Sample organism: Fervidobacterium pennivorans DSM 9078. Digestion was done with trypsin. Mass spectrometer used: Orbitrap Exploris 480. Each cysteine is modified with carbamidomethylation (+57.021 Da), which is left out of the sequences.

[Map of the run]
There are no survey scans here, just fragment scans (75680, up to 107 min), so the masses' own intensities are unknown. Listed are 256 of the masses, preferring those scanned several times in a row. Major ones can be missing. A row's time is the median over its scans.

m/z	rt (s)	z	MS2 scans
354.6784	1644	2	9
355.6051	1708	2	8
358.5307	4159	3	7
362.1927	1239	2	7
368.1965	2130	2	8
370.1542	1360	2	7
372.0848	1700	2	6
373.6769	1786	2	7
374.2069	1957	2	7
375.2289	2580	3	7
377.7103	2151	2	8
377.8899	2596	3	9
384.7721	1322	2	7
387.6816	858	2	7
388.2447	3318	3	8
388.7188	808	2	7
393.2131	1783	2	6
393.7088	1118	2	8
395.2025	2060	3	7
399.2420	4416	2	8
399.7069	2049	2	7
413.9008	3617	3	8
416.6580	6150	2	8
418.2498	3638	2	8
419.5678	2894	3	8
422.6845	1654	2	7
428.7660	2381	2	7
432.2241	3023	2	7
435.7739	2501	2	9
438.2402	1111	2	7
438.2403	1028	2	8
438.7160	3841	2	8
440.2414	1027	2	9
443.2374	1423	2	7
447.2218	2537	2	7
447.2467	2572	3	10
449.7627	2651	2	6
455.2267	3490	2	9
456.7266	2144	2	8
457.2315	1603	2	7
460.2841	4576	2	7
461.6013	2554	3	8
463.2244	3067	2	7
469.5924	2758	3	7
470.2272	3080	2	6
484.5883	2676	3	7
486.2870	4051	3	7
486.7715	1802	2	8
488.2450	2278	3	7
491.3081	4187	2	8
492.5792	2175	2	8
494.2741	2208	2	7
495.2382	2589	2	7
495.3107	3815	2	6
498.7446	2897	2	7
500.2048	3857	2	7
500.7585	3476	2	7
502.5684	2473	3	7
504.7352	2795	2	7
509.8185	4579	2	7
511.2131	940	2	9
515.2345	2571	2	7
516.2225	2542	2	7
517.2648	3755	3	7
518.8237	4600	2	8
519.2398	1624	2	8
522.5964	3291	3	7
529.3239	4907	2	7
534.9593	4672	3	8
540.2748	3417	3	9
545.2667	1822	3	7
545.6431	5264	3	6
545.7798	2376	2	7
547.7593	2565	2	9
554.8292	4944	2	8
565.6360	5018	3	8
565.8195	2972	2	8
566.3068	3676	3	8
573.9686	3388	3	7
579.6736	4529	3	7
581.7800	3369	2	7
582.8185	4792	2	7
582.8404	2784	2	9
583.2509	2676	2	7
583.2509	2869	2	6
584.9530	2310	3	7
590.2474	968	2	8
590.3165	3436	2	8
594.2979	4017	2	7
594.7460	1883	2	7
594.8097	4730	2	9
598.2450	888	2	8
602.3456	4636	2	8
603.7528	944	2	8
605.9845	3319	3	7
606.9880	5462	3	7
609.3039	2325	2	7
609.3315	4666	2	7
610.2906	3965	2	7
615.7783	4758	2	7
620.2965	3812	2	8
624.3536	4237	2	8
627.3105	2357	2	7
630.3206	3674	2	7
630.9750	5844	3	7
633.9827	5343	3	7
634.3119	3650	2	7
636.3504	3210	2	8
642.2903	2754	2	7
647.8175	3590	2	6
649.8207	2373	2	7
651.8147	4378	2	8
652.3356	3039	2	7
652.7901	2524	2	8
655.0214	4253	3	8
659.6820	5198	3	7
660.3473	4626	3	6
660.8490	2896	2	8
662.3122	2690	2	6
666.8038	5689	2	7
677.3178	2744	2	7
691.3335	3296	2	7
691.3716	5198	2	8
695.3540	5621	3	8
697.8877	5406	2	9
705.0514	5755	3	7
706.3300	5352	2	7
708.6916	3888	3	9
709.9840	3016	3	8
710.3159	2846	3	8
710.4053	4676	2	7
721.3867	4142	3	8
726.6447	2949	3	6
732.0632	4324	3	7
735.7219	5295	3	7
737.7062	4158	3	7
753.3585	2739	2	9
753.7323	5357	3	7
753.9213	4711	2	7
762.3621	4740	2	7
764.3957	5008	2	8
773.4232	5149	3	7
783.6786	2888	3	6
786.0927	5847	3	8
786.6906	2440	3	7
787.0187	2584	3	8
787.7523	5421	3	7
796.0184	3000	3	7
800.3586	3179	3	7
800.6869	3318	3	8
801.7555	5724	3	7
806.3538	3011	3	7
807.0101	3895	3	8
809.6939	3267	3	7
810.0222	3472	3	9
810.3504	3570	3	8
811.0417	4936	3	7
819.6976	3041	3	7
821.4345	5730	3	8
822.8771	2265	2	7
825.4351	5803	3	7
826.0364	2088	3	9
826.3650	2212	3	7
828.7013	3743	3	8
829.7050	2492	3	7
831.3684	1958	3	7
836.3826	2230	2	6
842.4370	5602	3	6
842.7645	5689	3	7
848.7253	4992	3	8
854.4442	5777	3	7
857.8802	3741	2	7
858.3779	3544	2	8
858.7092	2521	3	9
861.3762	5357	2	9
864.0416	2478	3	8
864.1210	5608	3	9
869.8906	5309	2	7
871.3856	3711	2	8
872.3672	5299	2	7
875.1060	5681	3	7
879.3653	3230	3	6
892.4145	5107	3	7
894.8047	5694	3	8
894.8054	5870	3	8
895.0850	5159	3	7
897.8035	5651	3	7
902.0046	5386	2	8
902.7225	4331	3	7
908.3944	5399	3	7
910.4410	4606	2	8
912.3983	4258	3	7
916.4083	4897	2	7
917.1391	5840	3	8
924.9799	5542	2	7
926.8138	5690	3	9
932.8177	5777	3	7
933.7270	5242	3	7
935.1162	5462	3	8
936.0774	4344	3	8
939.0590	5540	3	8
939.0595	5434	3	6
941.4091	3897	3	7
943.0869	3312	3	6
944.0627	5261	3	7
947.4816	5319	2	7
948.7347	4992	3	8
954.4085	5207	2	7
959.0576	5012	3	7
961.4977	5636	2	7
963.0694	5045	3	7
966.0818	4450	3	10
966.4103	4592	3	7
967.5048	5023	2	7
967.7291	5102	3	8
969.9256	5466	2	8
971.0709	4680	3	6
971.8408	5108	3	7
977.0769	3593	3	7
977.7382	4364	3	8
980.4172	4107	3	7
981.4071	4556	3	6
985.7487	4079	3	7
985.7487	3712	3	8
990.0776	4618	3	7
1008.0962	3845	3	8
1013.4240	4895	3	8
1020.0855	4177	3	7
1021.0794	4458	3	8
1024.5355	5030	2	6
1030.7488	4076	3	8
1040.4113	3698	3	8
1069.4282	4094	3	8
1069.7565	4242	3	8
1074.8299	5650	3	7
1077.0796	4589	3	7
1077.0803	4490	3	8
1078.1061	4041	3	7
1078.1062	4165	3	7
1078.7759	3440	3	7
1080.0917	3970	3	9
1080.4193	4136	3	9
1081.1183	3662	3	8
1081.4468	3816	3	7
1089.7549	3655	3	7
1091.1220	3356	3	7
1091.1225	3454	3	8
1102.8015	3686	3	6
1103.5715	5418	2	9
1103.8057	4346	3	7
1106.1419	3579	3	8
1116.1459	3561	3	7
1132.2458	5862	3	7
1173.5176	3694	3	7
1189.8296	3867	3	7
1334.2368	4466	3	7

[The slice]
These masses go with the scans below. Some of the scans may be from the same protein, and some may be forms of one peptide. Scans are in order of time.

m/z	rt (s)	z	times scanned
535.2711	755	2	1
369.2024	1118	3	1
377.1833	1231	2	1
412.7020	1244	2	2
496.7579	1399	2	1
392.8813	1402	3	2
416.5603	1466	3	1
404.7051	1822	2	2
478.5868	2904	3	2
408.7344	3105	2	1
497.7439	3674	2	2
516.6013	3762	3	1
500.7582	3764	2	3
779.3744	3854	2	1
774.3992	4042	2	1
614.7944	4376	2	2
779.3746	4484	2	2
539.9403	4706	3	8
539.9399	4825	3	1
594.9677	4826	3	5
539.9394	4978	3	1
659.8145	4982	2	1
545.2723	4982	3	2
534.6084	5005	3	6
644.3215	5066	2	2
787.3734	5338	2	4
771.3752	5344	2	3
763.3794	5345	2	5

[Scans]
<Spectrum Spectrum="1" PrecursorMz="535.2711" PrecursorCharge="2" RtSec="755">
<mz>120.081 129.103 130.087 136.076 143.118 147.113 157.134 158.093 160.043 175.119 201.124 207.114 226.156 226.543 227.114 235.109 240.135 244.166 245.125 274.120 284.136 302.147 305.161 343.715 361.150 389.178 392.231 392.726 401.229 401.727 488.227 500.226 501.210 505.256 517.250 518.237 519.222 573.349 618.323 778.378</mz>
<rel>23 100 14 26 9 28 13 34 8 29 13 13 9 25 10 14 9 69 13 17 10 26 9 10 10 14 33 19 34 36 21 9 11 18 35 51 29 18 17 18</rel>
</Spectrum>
Likeliest peptide: YKDMQKEK
Probability correct: 0.90
Protein: ABC-type dipeptide transport system, periplasmic component (Ferpe_0761, H9UBI5)
What each peak is: {"y1-18": 129.103, "y1-17": 130.087, "imm Y": 136.076, "y1": 147.113, "b3-18": 389.178, "y6": 778.378}

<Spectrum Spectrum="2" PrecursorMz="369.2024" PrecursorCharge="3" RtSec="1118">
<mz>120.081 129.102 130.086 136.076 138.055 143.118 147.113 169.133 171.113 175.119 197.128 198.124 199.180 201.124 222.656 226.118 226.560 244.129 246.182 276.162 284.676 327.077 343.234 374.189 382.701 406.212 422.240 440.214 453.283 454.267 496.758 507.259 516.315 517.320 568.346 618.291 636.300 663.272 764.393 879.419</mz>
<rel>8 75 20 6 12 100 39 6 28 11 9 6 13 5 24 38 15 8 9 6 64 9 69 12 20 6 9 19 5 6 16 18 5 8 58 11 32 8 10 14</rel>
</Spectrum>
Likeliest peptide: ILDKETCVK
Probability correct: 0.99
Protein: ABC-type dipeptide transport system, periplasmic component (Ferpe_0761, H9UBI5)
What each peak is: {"y1-18": 129.102, "y1-17": 130.086, "y1": 147.113, "a2": 199.180, "y2": 246.182, "y6-17^2": 374.189, "y6^2": 382.701, "y3": 406.212, "y7^2": 440.214, "y8^2": 496.758, "y4": 507.259, "y5-18": 618.291, "y5": 636.300, "y6": 764.393, "y7": 879.419}

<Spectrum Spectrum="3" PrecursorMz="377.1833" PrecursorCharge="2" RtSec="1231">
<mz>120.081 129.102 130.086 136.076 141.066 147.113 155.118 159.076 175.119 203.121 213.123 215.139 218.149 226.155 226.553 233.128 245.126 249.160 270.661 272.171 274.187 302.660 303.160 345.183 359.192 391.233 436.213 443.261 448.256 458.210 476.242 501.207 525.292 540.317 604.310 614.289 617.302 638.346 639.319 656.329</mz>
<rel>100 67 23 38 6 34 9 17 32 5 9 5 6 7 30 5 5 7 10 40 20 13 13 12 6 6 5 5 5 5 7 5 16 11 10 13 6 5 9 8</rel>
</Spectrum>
Likeliest peptide: M(ox)GTGPFK
Probability correct: 0.65
Competing matches: anything else (prob. 0.35)
Protein: ABC-type dipeptide transport system, periplasmic component (Ferpe_0761, H9UBI5), if the peptide is right
What each peak is: {"imm F": 120.081, "y1-18": 129.102, "y1-17": 130.086, "b2-64": 141.066, "y1": 147.113, "precursor-64^2": 345.183, "y3": 391.233, "y4": 448.256}

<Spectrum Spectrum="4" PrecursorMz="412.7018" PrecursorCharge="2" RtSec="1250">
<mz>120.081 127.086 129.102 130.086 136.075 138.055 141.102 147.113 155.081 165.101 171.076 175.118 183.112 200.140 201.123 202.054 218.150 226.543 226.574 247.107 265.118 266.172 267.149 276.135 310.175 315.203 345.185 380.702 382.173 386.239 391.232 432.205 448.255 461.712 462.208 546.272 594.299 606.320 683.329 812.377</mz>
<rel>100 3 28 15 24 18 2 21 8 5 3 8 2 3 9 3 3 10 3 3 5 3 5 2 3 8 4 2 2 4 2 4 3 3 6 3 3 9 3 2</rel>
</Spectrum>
Likeliest peptide: AM(ox)GTGPFK
Probability correct: 0.98
Protein: ABC-type dipeptide transport system, periplasmic component (Ferpe_0761, H9UBI5)
What each peak is: {"imm F": 120.081, "y1-18": 129.102, "y1-17": 130.086, "y1": 147.113, "b2-64": 155.081, "precursor-64^2": 380.702, "y3": 391.232, "y4": 448.255, "y6": 606.320}

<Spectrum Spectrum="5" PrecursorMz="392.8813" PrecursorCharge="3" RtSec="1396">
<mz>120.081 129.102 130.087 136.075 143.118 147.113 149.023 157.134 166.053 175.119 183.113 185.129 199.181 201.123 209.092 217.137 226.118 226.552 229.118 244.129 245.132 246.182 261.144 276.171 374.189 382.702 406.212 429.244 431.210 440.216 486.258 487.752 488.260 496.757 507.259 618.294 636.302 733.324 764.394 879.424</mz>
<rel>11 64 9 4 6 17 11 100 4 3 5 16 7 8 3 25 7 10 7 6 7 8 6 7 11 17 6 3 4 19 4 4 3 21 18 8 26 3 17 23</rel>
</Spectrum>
Relative to scan 2, this peptide measures about 71.04 Da heavier. Recurring here: that scan's y3, y4, y5, y6, y6^2, y7, y7^2 and y8^2.
Likeliest peptide: AILDKETCVK
Probability correct: 0.99
Protein: ABC-type dipeptide transport system, periplasmic component (Ferpe_0761, H9UBI5)
What each peak is: {"y1-18": 129.102, "y1-17": 130.087, "y1": 147.113, "a2": 157.134, "b2": 185.129, "internal-LD-28": 201.123, "internal-LD": 229.118, "internal-DK": 244.129, "y2": 246.182, "y6-17^2": 374.189, "y6^2": 382.702, "y3": 406.212, "y7-18^2": 431.210, "y7^2": 440.216, "internal-LDKE": 486.258, "y8-18^2": 487.752, "y8^2": 496.757, "y4": 507.259, "y5-18": 618.294, "y5": 636.302, "y6": 764.394, "y7": 879.424}

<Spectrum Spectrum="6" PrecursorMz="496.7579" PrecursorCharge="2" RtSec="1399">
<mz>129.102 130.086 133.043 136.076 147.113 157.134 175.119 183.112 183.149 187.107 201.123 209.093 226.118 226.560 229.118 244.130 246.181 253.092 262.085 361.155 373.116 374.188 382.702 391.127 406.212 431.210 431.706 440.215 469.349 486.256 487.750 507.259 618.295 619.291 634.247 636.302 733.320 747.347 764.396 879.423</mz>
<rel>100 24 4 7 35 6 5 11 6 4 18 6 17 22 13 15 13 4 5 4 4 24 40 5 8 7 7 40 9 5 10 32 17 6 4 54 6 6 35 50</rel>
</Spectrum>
Compared with scan 2, the neutral mass is about 113.08 Da lighter. Shared peaks include scan 2's y2, y3, y4, y5, y6, y6^2, y7 and y7^2.
Likeliest peptide: LDKETCVK
Probability correct: 0.99
Protein: ABC-type dipeptide transport system, periplasmic component (Ferpe_0761, H9UBI5)
What each peak is: {"y1-18": 129.102, "y1-17": 130.086, "imm C(cam)": 133.043, "y1": 147.113, "a2": 201.123, "b2": 229.118, "internal-DK": 244.130, "y2": 246.181, "internal-TC": 262.085, "internal-TCV": 361.155, "internal-ETC-18": 373.116, "y6-17^2": 374.188, "y6^2": 382.702, "internal-ETC": 391.127, "y3": 406.212, "y7-18^2": 431.210, "y7-17^2": 431.706, "y7^2": 440.215, "b4": 486.256, "precursor-18^2": 487.750, "y4": 507.259, "y5-18": 618.295, "y5": 636.302, "y6": 764.396, "y7": 879.423}

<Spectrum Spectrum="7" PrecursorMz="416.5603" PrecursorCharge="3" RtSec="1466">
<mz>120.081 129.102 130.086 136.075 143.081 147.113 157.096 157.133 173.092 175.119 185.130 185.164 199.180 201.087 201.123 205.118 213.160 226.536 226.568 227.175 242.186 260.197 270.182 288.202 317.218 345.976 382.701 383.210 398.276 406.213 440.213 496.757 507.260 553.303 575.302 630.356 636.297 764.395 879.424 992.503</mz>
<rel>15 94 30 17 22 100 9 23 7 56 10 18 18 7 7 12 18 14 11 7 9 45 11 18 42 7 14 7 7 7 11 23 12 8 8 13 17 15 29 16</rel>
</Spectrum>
Against scan 5, the neutral mass is about 71.04 Da heavier. The peaks in common include that scan's y3, y4, y5, y6, y6^2, y7, y7^2 and y8^2.
Likeliest peptide: AAILDKETCVK
Probability correct: 0.99
Protein: ABC-type dipeptide transport system, periplasmic component (Ferpe_0761, H9UBI5)
What each peak is: {"y1-18": 129.102, "y1-17": 130.086, "b2": 143.081, "y1": 147.113, "y6^2": 382.701, "y3": 406.213, "y7^2": 440.213, "y8^2": 496.757, "y4": 507.260, "y9^2": 553.303, "y5": 636.297, "y6": 764.395, "y7": 879.424, "y8": 992.503}

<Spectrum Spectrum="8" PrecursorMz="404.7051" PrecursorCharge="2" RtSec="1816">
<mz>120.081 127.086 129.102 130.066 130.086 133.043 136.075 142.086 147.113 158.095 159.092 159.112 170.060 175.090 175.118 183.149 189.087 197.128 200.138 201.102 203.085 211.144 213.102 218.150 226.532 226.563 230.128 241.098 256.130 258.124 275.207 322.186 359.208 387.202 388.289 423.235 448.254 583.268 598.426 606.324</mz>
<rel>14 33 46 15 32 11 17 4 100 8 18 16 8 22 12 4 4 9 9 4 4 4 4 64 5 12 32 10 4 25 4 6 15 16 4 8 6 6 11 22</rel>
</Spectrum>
Likeliest peptide: AMGTGPFK
Probability correct: 0.35
Competing matches: anything else (prob. 0.65)
Protein: ABC-type dipeptide transport system, periplasmic component (Ferpe_0761, H9UBI5), if the peptide is right
What each peak is: {"imm F": 120.081, "y1-18": 129.102, "y1-17": 130.086, "y1": 147.113, "a2": 175.090, "b2": 203.085, "internal-TGP": 256.130, "y4": 448.254, "y6": 606.324}

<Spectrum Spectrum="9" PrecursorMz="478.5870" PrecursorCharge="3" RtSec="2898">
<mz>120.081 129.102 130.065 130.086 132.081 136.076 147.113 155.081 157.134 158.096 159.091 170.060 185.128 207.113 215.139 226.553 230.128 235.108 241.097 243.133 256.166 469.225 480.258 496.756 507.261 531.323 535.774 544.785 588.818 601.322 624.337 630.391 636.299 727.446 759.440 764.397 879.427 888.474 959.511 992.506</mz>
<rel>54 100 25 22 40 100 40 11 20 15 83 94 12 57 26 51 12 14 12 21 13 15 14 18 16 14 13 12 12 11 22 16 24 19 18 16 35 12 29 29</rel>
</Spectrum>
Against scan 7, the neutral mass is about 186.08 Da heavier. Shared peaks include scan 7's y1, y4, y5, y6, y7, y8 and y8^2.
Likeliest peptide: WAAILDKETCVK
Probability correct: 0.99
Protein: ABC-type dipeptide transport system, periplasmic component (Ferpe_0761, H9UBI5)
What each peak is: {"y1-18": 129.102, "y1-17": 130.086, "y1": 147.113, "imm W": 159.091, "a2": 230.128, "internal-AAI": 256.166, "y8^2": 496.756, "y4": 507.261, "y9-17^2": 544.785, "y10^2": 588.818, "y11^2": 624.337, "y5": 636.299, "y6": 764.397, "y7": 879.427, "y8": 992.506}

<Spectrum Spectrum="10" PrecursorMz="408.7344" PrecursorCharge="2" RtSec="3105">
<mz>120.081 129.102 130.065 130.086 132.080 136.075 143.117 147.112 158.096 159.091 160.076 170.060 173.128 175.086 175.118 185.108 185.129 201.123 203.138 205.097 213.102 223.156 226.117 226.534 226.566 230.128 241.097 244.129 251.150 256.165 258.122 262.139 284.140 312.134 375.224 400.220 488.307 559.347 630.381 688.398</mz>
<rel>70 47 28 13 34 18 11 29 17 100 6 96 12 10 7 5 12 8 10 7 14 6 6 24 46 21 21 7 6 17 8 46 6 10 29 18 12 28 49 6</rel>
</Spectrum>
Against scan 9, this peptide measures about 617.28 Da lighter. Shared peaks include that scan's y1. Moved by the same mass: that scan's y7 to 262.139 (y2 here), y8 to 375.224 (y3 here).
Likeliest peptide: WAAILDK
Probability correct: 0.99
Protein: ABC-type dipeptide transport system, periplasmic component (Ferpe_0761, H9UBI5)
What each peak is: {"y1-18": 129.102, "y1-17": 130.086, "y1": 147.112, "imm W": 159.091, "a2": 230.128, "y2-18": 244.129, "internal-AAI": 256.165, "b2": 258.122, "y2": 262.139, "y3": 375.224, "precursor-17^2": 400.220, "y4": 488.307, "y5": 559.347, "y6": 630.381}

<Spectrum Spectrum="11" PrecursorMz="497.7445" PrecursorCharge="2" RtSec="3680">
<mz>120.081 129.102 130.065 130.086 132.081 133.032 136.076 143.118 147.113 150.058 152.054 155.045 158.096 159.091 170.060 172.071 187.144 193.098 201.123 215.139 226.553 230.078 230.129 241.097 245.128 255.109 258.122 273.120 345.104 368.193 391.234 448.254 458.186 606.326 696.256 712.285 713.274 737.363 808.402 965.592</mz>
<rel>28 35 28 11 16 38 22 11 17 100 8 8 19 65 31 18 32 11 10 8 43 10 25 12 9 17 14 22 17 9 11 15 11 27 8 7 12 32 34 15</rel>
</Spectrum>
Compared with scan 4, this peptide measures about 170.09 Da heavier. The peaks in common include scan 4's y1, y3, y4 and y6.
Likeliest peptide: WAMGTGPFK
Probability correct: 0.99
Protein: ABC-type dipeptide transport system, periplasmic component (Ferpe_0761, H9UBI5)
What each peak is: {"imm F": 120.081, "y1-18": 129.102, "y1-17": 130.086, "y1": 147.113, "imm W": 159.091, "a2": 230.129, "b2": 258.122, "y3": 391.234, "y4": 448.254, "y6": 606.326, "y7": 737.363, "y8": 808.402}

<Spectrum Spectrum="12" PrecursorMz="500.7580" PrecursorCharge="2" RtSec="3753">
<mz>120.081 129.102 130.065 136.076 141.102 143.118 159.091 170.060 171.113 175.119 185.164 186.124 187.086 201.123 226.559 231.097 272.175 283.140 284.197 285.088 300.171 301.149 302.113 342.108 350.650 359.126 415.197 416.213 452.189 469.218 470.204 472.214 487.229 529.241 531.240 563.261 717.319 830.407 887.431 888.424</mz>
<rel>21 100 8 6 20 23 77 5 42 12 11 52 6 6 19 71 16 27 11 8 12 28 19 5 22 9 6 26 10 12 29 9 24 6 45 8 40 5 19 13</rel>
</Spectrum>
Likeliest peptide: IGLWDGKPD
Probability correct: 0.50
Competing matches: LGLWDGKPD (prob. 0.50)
Protein: ABC-type dipeptide transport system, periplasmic component (Ferpe_0761, H9UBI5)
What each peak is for the first candidate: {"a2": 143.118, "imm W": 159.091, "b2": 171.113, "internal-GK": 186.124, "y2": 231.097, "internal-LW-28": 272.175, "b3": 284.197, "internal-LW": 300.171, "internal-DGK": 301.149, "internal-WD": 302.113, "y6-17^2": 350.650, "internal-LWD": 415.197, "y4": 416.213, "internal-WDGK": 487.229, "y5": 531.240, "y6": 717.319, "y7": 830.407, "y8": 887.431}

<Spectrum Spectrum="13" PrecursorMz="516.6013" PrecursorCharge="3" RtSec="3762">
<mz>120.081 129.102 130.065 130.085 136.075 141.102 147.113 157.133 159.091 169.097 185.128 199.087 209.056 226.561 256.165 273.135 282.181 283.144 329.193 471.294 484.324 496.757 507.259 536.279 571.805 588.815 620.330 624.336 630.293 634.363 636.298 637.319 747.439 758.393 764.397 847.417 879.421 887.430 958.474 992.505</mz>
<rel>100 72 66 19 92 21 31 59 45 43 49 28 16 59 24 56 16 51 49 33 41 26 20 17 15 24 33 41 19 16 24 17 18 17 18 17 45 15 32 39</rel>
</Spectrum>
Relative to scan 9, this peptide measures about 114.04 Da heavier. Recurring here: scan 9's y4, y5, y6, y7, y8, y8^2, y10^2 and y11^2.
Likeliest peptide: NWAAILDKETCVK
Probability correct: 0.99
Protein: ABC-type dipeptide transport system, periplasmic component (Ferpe_0761, H9UBI5)
What each peak is: {"y1-18": 129.102, "y1-17": 130.085, "y1": 147.113, "imm W": 159.091, "internal-AAI": 256.165, "a2": 273.135, "y8^2": 496.757, "y4": 507.259, "y10^2": 588.815, "y11^2": 624.336, "y5": 636.298, "y6": 764.397, "y7": 879.421, "y8": 992.505}

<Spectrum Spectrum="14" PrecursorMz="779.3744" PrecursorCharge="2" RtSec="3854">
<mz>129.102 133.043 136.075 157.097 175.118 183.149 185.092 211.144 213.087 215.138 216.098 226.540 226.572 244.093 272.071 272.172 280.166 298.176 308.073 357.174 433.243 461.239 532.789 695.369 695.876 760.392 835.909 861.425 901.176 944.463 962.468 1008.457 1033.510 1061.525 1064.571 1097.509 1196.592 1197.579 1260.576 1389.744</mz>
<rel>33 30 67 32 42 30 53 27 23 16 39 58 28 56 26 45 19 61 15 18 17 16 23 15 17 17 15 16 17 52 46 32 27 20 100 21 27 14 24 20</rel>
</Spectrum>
Likeliest peptide: SPLYAW(ox)AM(ox)GTGPFK
Probability correct: 0.35
Competing matches: anything else (prob. 0.65)
Protein: ABC-type dipeptide transport system, periplasmic component (Ferpe_0761, H9UBI5), if the peptide is right
What each peak is: {"y1-18": 129.102, "imm Y": 136.075, "a2": 157.097, "b2": 185.092, "internal-GTG": 216.098, "b3-18": 280.166, "b3": 298.176, "a4": 433.243, "b4": 461.239, "y9-64": 962.468, "y9-18": 1008.457, "y10-64": 1033.510, "y10": 1097.509, "y11": 1260.576}

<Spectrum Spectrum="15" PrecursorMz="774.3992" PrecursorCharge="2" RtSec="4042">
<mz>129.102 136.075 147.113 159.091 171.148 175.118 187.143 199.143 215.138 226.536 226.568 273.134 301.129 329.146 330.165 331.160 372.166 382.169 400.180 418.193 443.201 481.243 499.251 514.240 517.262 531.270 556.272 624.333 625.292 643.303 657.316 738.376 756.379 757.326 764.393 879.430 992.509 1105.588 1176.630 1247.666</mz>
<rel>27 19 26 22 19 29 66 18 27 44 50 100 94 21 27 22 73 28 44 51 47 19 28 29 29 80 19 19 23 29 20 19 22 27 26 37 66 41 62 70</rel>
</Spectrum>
Same neutral mass as scan 13, in a different charge state, but 5 min later. Recurring here: that scan's y1, y6, y7, y8 and y11^2.
Likeliest peptide: NWAAILDKETCVK
Probability correct: 0.99
Protein: ABC-type dipeptide transport system, periplasmic component (Ferpe_0761, H9UBI5)
What each peak is: {"y1-18": 129.102, "y1": 147.113, "imm W": 159.091, "a2": 273.134, "b2": 301.129, "b3": 372.166, "b4": 443.201, "y11^2": 624.333, "b11-17^2": 643.303, "y6": 764.393, "y7": 879.430, "y8": 992.509, "y9": 1105.588, "y10": 1176.630, "y11": 1247.666}

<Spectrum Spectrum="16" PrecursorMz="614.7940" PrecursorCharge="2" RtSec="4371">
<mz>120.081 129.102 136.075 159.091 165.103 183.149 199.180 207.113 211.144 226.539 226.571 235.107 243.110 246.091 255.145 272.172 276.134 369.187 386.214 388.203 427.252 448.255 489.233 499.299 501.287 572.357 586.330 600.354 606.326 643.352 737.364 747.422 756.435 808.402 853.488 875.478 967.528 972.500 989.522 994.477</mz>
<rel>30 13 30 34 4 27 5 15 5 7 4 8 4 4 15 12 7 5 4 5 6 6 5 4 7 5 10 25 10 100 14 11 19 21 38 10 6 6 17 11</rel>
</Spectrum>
Relative to scan 11, the neutral mass is about 234.10 Da heavier. Shared peaks include scan 11's y4, y6, y7 and y8.
Likeliest peptide: YAWAMGTGPFK
Probability correct: 0.99
Protein: ABC-type dipeptide transport system, periplasmic component (Ferpe_0761, H9UBI5)
What each peak is: {"imm F": 120.081, "y1-18": 129.102, "imm Y": 136.075, "imm W": 159.091, "a2": 207.113, "b2": 235.107, "y7^2": 369.187, "y4": 448.255, "y9-17^2": 489.233, "y6": 606.326, "y7": 737.364, "y8": 808.402, "y9": 994.477}

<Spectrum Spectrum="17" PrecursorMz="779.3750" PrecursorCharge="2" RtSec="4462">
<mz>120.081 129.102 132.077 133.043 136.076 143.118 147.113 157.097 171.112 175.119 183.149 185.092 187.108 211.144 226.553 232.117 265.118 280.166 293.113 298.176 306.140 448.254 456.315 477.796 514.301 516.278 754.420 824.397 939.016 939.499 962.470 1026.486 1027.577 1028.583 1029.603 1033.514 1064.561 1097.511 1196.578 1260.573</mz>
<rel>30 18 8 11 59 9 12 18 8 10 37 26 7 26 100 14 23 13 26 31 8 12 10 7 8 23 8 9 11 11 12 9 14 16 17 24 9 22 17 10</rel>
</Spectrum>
Likeliest peptide: SPLYAW(ox)AM(ox)GTGPFK
Probability correct: 0.75
Competing matches: anything else (prob. 0.25)
Protein: ABC-type dipeptide transport system, periplasmic component (Ferpe_0761, H9UBI5), if the peptide is right
What each peak is: {"imm F": 120.081, "y1-18": 129.102, "imm Y": 136.076, "y1": 147.113, "a2": 157.097, "b2": 185.092, "b3-18": 280.166, "b3": 298.176, "y4": 448.254, "y8": 824.397, "y9-64": 962.470, "y10-64": 1033.514, "y10": 1097.511, "y11-64": 1196.578, "y11": 1260.573}

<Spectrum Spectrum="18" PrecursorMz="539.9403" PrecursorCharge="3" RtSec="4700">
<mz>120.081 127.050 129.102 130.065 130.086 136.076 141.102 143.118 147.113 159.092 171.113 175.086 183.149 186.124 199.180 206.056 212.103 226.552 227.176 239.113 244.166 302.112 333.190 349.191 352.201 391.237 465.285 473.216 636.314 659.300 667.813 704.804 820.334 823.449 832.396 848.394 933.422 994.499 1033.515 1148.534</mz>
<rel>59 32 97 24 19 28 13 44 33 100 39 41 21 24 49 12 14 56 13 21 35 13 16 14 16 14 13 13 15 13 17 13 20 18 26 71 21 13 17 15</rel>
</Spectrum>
Likeliest peptide: IGLWDGKPDTW(ox)WK
Probability correct: 0.25
Competing matches: LGLWDGKPDTW(ox)WK (prob. 0.25); IGLWDGKPDTWW(ox)K (prob. 0.20); anything else (prob. 0.30)
Protein: ABC-type dipeptide transport system, periplasmic component (Ferpe_0761, H9UBI5), if the peptide is right
What each peak is for the first candidate: {"y1-18": 129.102, "y1-17": 130.086, "a2": 143.118, "y1": 147.113, "imm W": 159.092, "b2": 171.113, "y2": 333.190, "y4": 636.314, "y10-17^2": 659.300, "y10^2": 667.813, "y6": 848.394, "y8": 1033.515, "y9": 1148.534}

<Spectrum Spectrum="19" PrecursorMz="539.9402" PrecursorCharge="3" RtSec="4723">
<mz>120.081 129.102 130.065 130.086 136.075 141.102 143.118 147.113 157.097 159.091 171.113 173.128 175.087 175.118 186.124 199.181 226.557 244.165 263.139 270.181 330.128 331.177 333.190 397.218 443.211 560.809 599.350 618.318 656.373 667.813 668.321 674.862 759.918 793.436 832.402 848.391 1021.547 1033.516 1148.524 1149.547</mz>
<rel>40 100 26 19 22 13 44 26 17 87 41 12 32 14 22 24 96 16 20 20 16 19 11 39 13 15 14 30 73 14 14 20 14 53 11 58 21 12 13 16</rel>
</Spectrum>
Likeliest peptide: IGLWDGKPDTW(ox)WK
Probability correct: 0.30
Competing matches: LGLWDGKPDTW(ox)WK (prob. 0.30); IGLWDGKPDTWW(ox)K (prob. 0.05); anything else (prob. 0.35)
Protein: ABC-type dipeptide transport system, periplasmic component (Ferpe_0761, H9UBI5), if the peptide is right
What each peak is for the first candidate: {"y1-18": 129.102, "y1-17": 130.086, "a2": 143.118, "y1": 147.113, "imm W": 159.091, "b2": 171.113, "y2": 333.190, "y10^2": 667.813, "y6": 848.391, "y8": 1033.516, "y9": 1148.524}

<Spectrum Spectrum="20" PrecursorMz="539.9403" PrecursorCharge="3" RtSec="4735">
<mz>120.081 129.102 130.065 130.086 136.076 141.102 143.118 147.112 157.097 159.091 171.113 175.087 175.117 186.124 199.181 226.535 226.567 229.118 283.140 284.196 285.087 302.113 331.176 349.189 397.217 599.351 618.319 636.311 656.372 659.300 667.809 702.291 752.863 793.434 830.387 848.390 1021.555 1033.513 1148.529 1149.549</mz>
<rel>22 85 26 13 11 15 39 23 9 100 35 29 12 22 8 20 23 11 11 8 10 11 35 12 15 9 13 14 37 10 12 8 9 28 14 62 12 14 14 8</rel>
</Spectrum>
Likeliest peptide: IGLWDGKPDTWW(ox)K
Probability correct: 0.35
Competing matches: LGLWDGKPDTWW(ox)K (prob. 0.35); anything else (prob. 0.30)
Protein: ABC-type dipeptide transport system, periplasmic component (Ferpe_0761, H9UBI5), if the peptide is right
What each peak is for the first candidate: {"y1-18": 129.102, "y1-17": 130.086, "a2": 143.118, "y1": 147.112, "imm W": 159.091, "b2": 171.113, "internal-GK": 186.124, "b3": 284.196, "internal-WD": 302.113, "y2-18": 331.176, "y2": 349.189, "y4": 636.311, "y10-17^2": 659.300, "y10^2": 667.809, "internal-PDTWW(ox)": 702.291, "y12^2": 752.863, "y6-18": 830.387, "y6": 848.390, "y8": 1033.513, "y9": 1148.529}

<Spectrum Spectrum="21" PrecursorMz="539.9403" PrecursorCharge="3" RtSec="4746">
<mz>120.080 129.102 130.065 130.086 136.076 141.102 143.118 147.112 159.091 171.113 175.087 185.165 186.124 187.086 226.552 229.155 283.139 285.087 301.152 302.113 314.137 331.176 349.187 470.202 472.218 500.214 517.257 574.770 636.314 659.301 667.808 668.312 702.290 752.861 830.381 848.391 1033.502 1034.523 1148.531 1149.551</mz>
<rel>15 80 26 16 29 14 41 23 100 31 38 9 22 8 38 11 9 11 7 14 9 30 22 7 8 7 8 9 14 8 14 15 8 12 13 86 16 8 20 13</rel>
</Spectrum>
Likeliest peptide: IGLWDGKPDTWW(ox)K
Probability correct: 0.45
Competing matches: LGLWDGKPDTWW(ox)K (prob. 0.45)
Protein: ABC-type dipeptide transport system, periplasmic component (Ferpe_0761, H9UBI5)
What each peak is for the first candidate: {"y1-18": 129.102, "y1-17": 130.086, "a2": 143.118, "y1": 147.112, "imm W": 159.091, "b2": 171.113, "internal-GK": 186.124, "internal-DGK": 301.152, "internal-WD": 302.113, "y2-18": 331.176, "y2": 349.187, "internal-GLWD": 472.218, "internal-PDTW": 500.214, "y8^2": 517.257, "y9^2": 574.770, "y4": 636.314, "y10-17^2": 659.301, "y10^2": 667.808, "y10^2 isotope": 668.312, "internal-PDTWW(ox)": 702.290, "y12^2": 752.861, "y6-18": 830.381, "y6": 848.391, "y8": 1033.502, "y9": 1148.531}

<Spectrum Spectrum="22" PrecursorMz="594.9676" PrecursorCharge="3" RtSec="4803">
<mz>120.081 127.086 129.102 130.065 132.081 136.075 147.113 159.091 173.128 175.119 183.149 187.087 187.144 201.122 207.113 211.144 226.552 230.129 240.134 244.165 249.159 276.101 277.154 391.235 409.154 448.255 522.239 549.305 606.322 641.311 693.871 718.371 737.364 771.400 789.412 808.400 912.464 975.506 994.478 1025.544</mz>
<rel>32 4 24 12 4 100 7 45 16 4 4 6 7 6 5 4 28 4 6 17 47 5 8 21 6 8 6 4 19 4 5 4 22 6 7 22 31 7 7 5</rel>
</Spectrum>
Relative to scan 16, the neutral mass is about 554.31 Da heavier. The peaks in common include that scan's y4, y6, y7, y8 and y9. Moved by the same mass: that scan's b2 to 789.412 (b7 here).
Likeliest peptide: EKSPLYAWAMGTGPFK
Probability correct: 0.99
Protein: ABC-type dipeptide transport system, periplasmic component (Ferpe_0761, H9UBI5)
What each peak is: {"imm F": 120.081, "y1-18": 129.102, "imm Y": 136.075, "y1": 147.113, "imm W": 159.091, "internal-PL-28": 183.149, "internal-PL": 211.144, "b2-18": 240.134, "y2-17": 277.154, "y3": 391.235, "y4": 448.255, "y5": 549.305, "y6": 606.322, "b6": 718.371, "y7": 737.364, "b7-18": 771.400, "b7": 789.412, "y8": 808.400, "y9": 994.478}

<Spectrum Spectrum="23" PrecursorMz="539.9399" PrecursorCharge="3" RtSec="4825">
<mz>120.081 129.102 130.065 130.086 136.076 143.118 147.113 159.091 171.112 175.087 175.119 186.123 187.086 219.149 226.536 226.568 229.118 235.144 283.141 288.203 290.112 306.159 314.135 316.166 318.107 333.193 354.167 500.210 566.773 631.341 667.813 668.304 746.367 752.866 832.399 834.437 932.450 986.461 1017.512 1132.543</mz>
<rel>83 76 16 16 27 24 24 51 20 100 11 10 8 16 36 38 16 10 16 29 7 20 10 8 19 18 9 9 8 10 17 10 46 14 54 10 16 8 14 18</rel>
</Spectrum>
Likeliest peptide: IGLW(ox)DGKPDTWWK
Probability correct: 0.45
Competing matches: LGLW(ox)DGKPDTWWK (prob. 0.45)
Protein: ABC-type dipeptide transport system, periplasmic component (Ferpe_0761, H9UBI5)
What each peak is for the first candidate: {"y1-18": 129.102, "y1-17": 130.086, "a2": 143.118, "y1": 147.113, "imm W": 159.091, "b2": 171.112, "internal-PDT": 314.135, "y2-17": 316.166, "y2": 333.193, "y9^2": 566.773, "y10^2": 667.813, "y12^2": 752.866, "y6": 832.399, "y8": 1017.512, "y9": 1132.543}

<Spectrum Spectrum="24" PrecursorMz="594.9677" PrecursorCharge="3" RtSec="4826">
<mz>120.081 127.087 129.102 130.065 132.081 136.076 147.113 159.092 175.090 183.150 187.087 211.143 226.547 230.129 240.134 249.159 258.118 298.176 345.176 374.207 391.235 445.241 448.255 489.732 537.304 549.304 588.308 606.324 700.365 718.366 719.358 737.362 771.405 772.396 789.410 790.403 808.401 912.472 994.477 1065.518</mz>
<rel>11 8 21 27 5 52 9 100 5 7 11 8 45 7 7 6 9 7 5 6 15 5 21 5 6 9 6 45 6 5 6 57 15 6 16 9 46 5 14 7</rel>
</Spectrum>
Same precursor as scan 22 and at about the same time. The peaks in common include that scan's y1, y3, y4, y5, y6, y7, y8 and y9.
Likeliest peptide: EKSPLYAWAMGTGPFK
Probability correct: 0.99
Protein: ABC-type dipeptide transport system, periplasmic component (Ferpe_0761, H9UBI5)
What each peak is: {"imm F": 120.081, "y1-18": 129.102, "imm Y": 136.076, "y1": 147.113, "imm W": 159.092, "internal-PL-28": 183.150, "internal-PL": 211.143, "b2-18": 240.134, "internal-SPL": 298.176, "b3": 345.176, "y3-17": 374.207, "y3": 391.235, "internal-PLYA": 445.241, "y4": 448.255, "b5-18": 537.304, "y5": 549.304, "y6-18": 588.308, "y6": 606.324, "b6-18": 700.365, "b6": 718.366, "y7-18": 719.358, "y7": 737.362, "b7-18": 771.405, "b7-17": 772.396, "b7": 789.410, "y8": 808.401, "y9": 994.477, "y10": 1065.518}

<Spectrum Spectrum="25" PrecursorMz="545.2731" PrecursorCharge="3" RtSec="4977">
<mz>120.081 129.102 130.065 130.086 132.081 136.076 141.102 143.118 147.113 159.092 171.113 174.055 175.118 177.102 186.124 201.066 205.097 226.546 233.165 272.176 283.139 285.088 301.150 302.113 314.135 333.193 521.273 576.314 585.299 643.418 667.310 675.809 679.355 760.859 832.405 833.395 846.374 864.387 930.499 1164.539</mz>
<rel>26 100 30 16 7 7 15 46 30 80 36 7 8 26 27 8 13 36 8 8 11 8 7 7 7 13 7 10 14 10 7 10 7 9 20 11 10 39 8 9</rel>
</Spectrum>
Likeliest peptide: IGLWDGKPDTW(diox)WK
Probability correct: 0.45
Competing matches: LGLWDGKPDTW(diox)WK (prob. 0.45); anything else (prob. 0.10)
Protein: ABC-type dipeptide transport system, periplasmic component (Ferpe_0761, H9UBI5)
What each peak is for the first candidate: {"y1-18": 129.102, "y1-17": 130.086, "a2": 143.118, "y1": 147.113, "imm W": 159.092, "b2": 171.113, "internal-GK": 186.124, "internal-DGK": 301.150, "internal-WD": 302.113, "internal-PDT": 314.135, "y2": 333.193, "b5": 585.299, "y10^2": 675.809, "y12^2": 760.859, "y6-18": 846.374, "y6": 864.387, "y9": 1164.539}

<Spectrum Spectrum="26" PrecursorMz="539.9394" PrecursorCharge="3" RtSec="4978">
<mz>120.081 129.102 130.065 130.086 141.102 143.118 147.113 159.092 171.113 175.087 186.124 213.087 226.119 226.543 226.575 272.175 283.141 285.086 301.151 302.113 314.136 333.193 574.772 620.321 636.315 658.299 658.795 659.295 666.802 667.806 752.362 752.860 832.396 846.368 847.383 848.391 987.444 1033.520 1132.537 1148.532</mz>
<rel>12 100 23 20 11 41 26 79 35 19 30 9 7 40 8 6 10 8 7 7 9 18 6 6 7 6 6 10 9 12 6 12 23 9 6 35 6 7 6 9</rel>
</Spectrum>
Likeliest peptide: IGLWDGKPDTW(ox)WK
Probability correct: 0.65
Competing matches: anything else (prob. 0.35)
Protein: ABC-type dipeptide transport system, periplasmic component (Ferpe_0761, H9UBI5), if the peptide is right
What each peak is: {"y1-18": 129.102, "y1-17": 130.086, "a2": 143.118, "y1": 147.113, "imm W": 159.092, "b2": 171.113, "internal-GK": 186.124, "internal-PD": 213.087, "internal-DGK": 301.151, "internal-WD": 302.113, "internal-PDT": 314.136, "y2": 333.193, "y9^2": 574.772, "y4": 636.315, "y10-18^2": 658.795, "y10-17^2": 659.295, "y10^2": 667.806, "y12^2": 752.860, "y6": 848.391, "y8": 1033.520, "y9": 1148.532}

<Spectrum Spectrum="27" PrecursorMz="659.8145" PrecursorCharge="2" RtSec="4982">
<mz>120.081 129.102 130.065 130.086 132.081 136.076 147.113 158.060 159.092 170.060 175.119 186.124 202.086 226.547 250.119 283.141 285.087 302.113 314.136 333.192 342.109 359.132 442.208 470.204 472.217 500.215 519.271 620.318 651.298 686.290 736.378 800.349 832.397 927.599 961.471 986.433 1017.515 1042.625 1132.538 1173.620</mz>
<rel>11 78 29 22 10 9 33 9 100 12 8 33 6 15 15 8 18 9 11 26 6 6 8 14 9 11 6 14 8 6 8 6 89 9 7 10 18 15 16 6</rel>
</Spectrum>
Likeliest peptide: WDGKPDTWWK
Probability correct: 0.99
Protein: ABC-type dipeptide transport system, periplasmic component (Ferpe_0761, H9UBI5)
What each peak is: {"y1-18": 129.102, "y1-17": 130.086, "y1": 147.113, "imm W": 159.092, "internal-GK": 186.124, "b2": 302.113, "internal-PDT": 314.136, "y2": 333.192, "b3": 359.132, "b4-17": 470.204, "internal-PDTW": 500.215, "y3": 519.271, "y4": 620.318, "precursor-17^2": 651.298, "internal-PDTWW": 686.290, "b7": 800.349, "y6": 832.397, "b8": 986.433, "y8": 1017.515, "y9": 1132.538}

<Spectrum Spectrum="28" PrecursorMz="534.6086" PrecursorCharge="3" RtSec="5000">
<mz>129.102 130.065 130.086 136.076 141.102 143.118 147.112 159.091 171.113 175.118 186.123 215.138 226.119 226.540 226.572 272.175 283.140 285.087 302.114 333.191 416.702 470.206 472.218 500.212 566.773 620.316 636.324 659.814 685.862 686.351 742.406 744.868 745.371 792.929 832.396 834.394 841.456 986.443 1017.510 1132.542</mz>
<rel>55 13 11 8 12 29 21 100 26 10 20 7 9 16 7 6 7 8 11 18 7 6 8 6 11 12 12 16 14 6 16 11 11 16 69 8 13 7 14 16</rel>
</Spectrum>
Likeliest peptide: IGLWDGKPDTWWK
Probability correct: 0.50
Competing matches: LGLWDGKPDTWWK (prob. 0.50)
Protein: ABC-type dipeptide transport system, periplasmic component (Ferpe_0761, H9UBI5)
What each peak is for the first candidate: {"y1-18": 129.102, "y1-17": 130.086, "a2": 143.118, "y1": 147.112, "imm W": 159.091, "b2": 171.113, "internal-GK": 186.123, "internal-WD": 302.114, "y2": 333.191, "y6^2": 416.702, "internal-GLWD": 472.218, "internal-PDTW": 500.212, "y9^2": 566.773, "y4": 620.316, "y10^2": 659.814, "y12^2": 744.868, "y12^2 isotope": 745.371, "y6": 832.396, "y8": 1017.510, "y9": 1132.542}

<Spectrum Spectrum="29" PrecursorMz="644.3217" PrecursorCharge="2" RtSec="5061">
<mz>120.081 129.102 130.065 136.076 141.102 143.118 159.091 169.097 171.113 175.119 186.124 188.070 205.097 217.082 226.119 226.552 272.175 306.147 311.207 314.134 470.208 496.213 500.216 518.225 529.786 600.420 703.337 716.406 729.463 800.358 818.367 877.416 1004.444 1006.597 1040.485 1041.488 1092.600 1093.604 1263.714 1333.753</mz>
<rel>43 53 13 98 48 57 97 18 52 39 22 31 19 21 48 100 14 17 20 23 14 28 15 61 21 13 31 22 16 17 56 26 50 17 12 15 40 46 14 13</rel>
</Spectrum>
Likeliest peptide: IGLWDGKPDTW
Probability correct: 0.50
Competing matches: LGLWDGKPDTW (prob. 0.50)
Protein: ABC-type dipeptide transport system, periplasmic component (Ferpe_0761, H9UBI5)
What each peak is for the first candidate: {"a2": 143.118, "imm W": 159.091, "b2": 171.113, "y1": 205.097, "y2": 306.147, "internal-PDT": 314.134, "y4-18": 500.216, "y4": 518.225, "y6": 703.337, "y7-18": 800.358, "y7": 818.367, "y8": 1004.444}

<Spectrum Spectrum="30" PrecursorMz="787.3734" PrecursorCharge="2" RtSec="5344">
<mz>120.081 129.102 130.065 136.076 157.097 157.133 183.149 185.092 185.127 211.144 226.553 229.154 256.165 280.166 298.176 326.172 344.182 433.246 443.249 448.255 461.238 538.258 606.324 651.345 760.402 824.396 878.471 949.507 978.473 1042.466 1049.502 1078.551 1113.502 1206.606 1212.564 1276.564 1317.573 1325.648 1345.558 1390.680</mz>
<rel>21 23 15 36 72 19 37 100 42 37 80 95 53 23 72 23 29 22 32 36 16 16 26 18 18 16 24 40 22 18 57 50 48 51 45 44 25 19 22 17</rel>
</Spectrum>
Likeliest peptide: SPLYAW(diox)AM(ox)GTGPFK
Probability correct: 0.90
Protein: ABC-type dipeptide transport system, periplasmic component (Ferpe_0761, H9UBI5)
What each peak is: {"imm F": 120.081, "y1-18": 129.102, "imm Y": 136.076, "a2": 157.097, "b2": 185.092, "b3-18": 280.166, "b3": 298.176, "a4": 433.246, "y4": 448.255, "b4": 461.238, "y6": 606.324, "y8-64": 760.402, "y8": 824.396, "y9-64": 978.473, "y9": 1042.466, "y10-64": 1049.502, "y10": 1113.502, "y11-64": 1212.564, "y11": 1276.564, "y12-64": 1325.648}

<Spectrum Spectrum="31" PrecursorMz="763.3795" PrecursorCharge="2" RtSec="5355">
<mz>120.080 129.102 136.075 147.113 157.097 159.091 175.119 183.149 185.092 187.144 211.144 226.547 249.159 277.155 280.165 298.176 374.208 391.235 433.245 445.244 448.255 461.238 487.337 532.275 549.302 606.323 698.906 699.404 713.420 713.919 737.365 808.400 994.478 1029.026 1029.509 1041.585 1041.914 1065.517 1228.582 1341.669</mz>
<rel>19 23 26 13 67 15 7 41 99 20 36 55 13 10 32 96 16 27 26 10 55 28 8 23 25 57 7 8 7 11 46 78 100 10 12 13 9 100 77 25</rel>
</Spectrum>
Compared with scan 22, this peptide measures about 257.14 Da lighter. Recurring here: that scan's y1, y3, y4, y5, y6, y7, y8 and y9. Shifted by that mass: scan 22's b6 to 461.238 (b4 here), b7 to 532.275 (b5 here).
Likeliest peptide: SPLYAWAMGTGPFK
Probability correct: 0.99
Protein: ABC-type dipeptide transport system, periplasmic component (Ferpe_0761, H9UBI5)
What each peak is: {"imm F": 120.080, "y1-18": 129.102, "imm Y": 136.075, "y1": 147.113, "a2": 157.097, "imm W": 159.091, "internal-PL-28": 183.149, "b2": 185.092, "internal-PL": 211.144, "y2-17": 277.155, "b3-18": 280.165, "b3": 298.176, "y3-17": 374.208, "y3": 391.235, "a4": 433.245, "internal-PLYA": 445.244, "y4": 448.255, "b4": 461.238, "b5": 532.275, "y5": 549.302, "y6": 606.323, "y7": 737.365, "y8": 808.400, "y9": 994.478, "y10": 1065.517, "y11": 1228.582, "y12": 1341.669}

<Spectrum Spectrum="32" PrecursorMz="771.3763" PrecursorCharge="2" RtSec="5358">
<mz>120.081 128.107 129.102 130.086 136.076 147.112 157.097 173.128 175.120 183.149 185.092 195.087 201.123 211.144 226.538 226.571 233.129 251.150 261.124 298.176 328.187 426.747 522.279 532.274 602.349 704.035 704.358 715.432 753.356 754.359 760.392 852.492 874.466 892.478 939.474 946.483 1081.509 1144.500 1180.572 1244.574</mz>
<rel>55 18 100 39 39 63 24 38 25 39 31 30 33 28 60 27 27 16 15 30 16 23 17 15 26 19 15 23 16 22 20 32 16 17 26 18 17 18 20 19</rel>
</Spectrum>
Relative to scan 31, the neutral mass is about 15.99 Da heavier. The peaks in common include that scan's b2, b3, b5 and y1. Shifted by that mass: scan 31's y7 to 753.356, y10 to 1081.509, y11 to 1244.574.
Likeliest peptide: SPLYAWAM(ox)GTGPFK
Probability correct: 0.90
Protein: ABC-type dipeptide transport system, periplasmic component (Ferpe_0761, H9UBI5)
What each peak is: {"imm F": 120.081, "y1-18": 129.102, "y1-17": 130.086, "imm Y": 136.076, "y1": 147.112, "a2": 157.097, "b2": 185.092, "b3": 298.176, "b5": 532.274, "y7": 753.356, "y8-64": 760.392, "y9-64": 946.483, "y10": 1081.509, "y11-64": 1180.572, "y11": 1244.574}

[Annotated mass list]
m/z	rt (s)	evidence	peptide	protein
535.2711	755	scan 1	YKDMQKEK	ABC-type dipeptide transport system, periplasmic component (H9UBI5)
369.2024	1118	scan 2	ILDKETCVK	ABC-type dipeptide transport system, periplasmic component (H9UBI5)
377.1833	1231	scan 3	M(ox)GTGPFK (uncertain)	ABC-type dipeptide transport system, periplasmic component (H9UBI5), if the peptide is right
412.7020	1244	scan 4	AM(ox)GTGPFK	ABC-type dipeptide transport system, periplasmic component (H9UBI5)
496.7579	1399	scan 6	LDKETCVK	ABC-type dipeptide transport system, periplasmic component (H9UBI5)
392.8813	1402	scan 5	AILDKETCVK	ABC-type dipeptide transport system, periplasmic component (H9UBI5)
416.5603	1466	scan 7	AAILDKETCVK	ABC-type dipeptide transport system, periplasmic component (H9UBI5)
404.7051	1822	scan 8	AMGTGPFK (only a guess)	ABC-type dipeptide transport system, periplasmic component (H9UBI5), if the peptide is right
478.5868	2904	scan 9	WAAILDKETCVK	ABC-type dipeptide transport system, periplasmic component (H9UBI5)
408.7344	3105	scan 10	WAAILDK	ABC-type dipeptide transport system, periplasmic component (H9UBI5)
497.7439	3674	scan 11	WAMGTGPFK	ABC-type dipeptide transport system, periplasmic component (H9UBI5)
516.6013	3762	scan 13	NWAAILDKETCVK	ABC-type dipeptide transport system, periplasmic component (H9UBI5)
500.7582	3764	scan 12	IGLWDGKPD (I or L uncertain)	ABC-type dipeptide transport system, periplasmic component (H9UBI5)
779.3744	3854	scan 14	SPLYAW(ox)AM(ox)GTGPFK (only a guess)	ABC-type dipeptide transport system, periplasmic component (H9UBI5), if the peptide is right
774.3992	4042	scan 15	NWAAILDKETCVK	ABC-type dipeptide transport system, periplasmic component (H9UBI5)
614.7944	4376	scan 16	YAWAMGTGPFK	ABC-type dipeptide transport system, periplasmic component (H9UBI5)
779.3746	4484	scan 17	SPLYAW(ox)AM(ox)GTGPFK (uncertain)	ABC-type dipeptide transport system, periplasmic component (H9UBI5), if the peptide is right
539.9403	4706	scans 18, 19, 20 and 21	IGLWDGKPDTWW(ox)K (I or L uncertain)	ABC-type dipeptide transport system, periplasmic component (H9UBI5)
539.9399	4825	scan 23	IGLW(ox)DGKPDTWWK (I or L uncertain)	ABC-type dipeptide transport system, periplasmic component (H9UBI5)
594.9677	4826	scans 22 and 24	EKSPLYAWAMGTGPFK	ABC-type dipeptide transport system, periplasmic component (H9UBI5)
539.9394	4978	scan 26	IGLWDGKPDTW(ox)WK (uncertain)	ABC-type dipeptide transport system, periplasmic component (H9UBI5), if the peptide is right
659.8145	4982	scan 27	WDGKPDTWWK	ABC-type dipeptide transport system, periplasmic component (H9UBI5)
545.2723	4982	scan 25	IGLWDGKPDTW(diox)WK (I or L uncertain)	ABC-type dipeptide transport system, periplasmic component (H9UBI5)
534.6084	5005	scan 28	IGLWDGKPDTWWK (I or L uncertain)	ABC-type dipeptide transport system, periplasmic component (H9UBI5)
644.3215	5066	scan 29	IGLWDGKPDTW (I or L uncertain)	ABC-type dipeptide transport system, periplasmic component (H9UBI5)
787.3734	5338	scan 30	SPLYAW(diox)AM(ox)GTGPFK	ABC-type dipeptide transport system, periplasmic component (H9UBI5)
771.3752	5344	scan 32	SPLYAWAM(ox)GTGPFK	ABC-type dipeptide transport system, periplasmic component (H9UBI5)
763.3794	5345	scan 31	SPLYAWAMGTGPFK	ABC-type dipeptide transport system, periplasmic component (H9UBI5)

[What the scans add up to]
- Scans 1, 2, 4, 5, 6, 7, 9, 10, 11, 12, 13, 15, 16, 21, 22, 23, 24, 25, 27, 28, 29, 30, 31 and 32: 17 peptides of ABC-type dipeptide transport system, periplasmic component (Ferpe_0761, H9UBI5). These scans cover residues 211-258 of its 615 residues. Scans 3, 8, 14, 17, 18, 19, 20 and 26 may belong here too.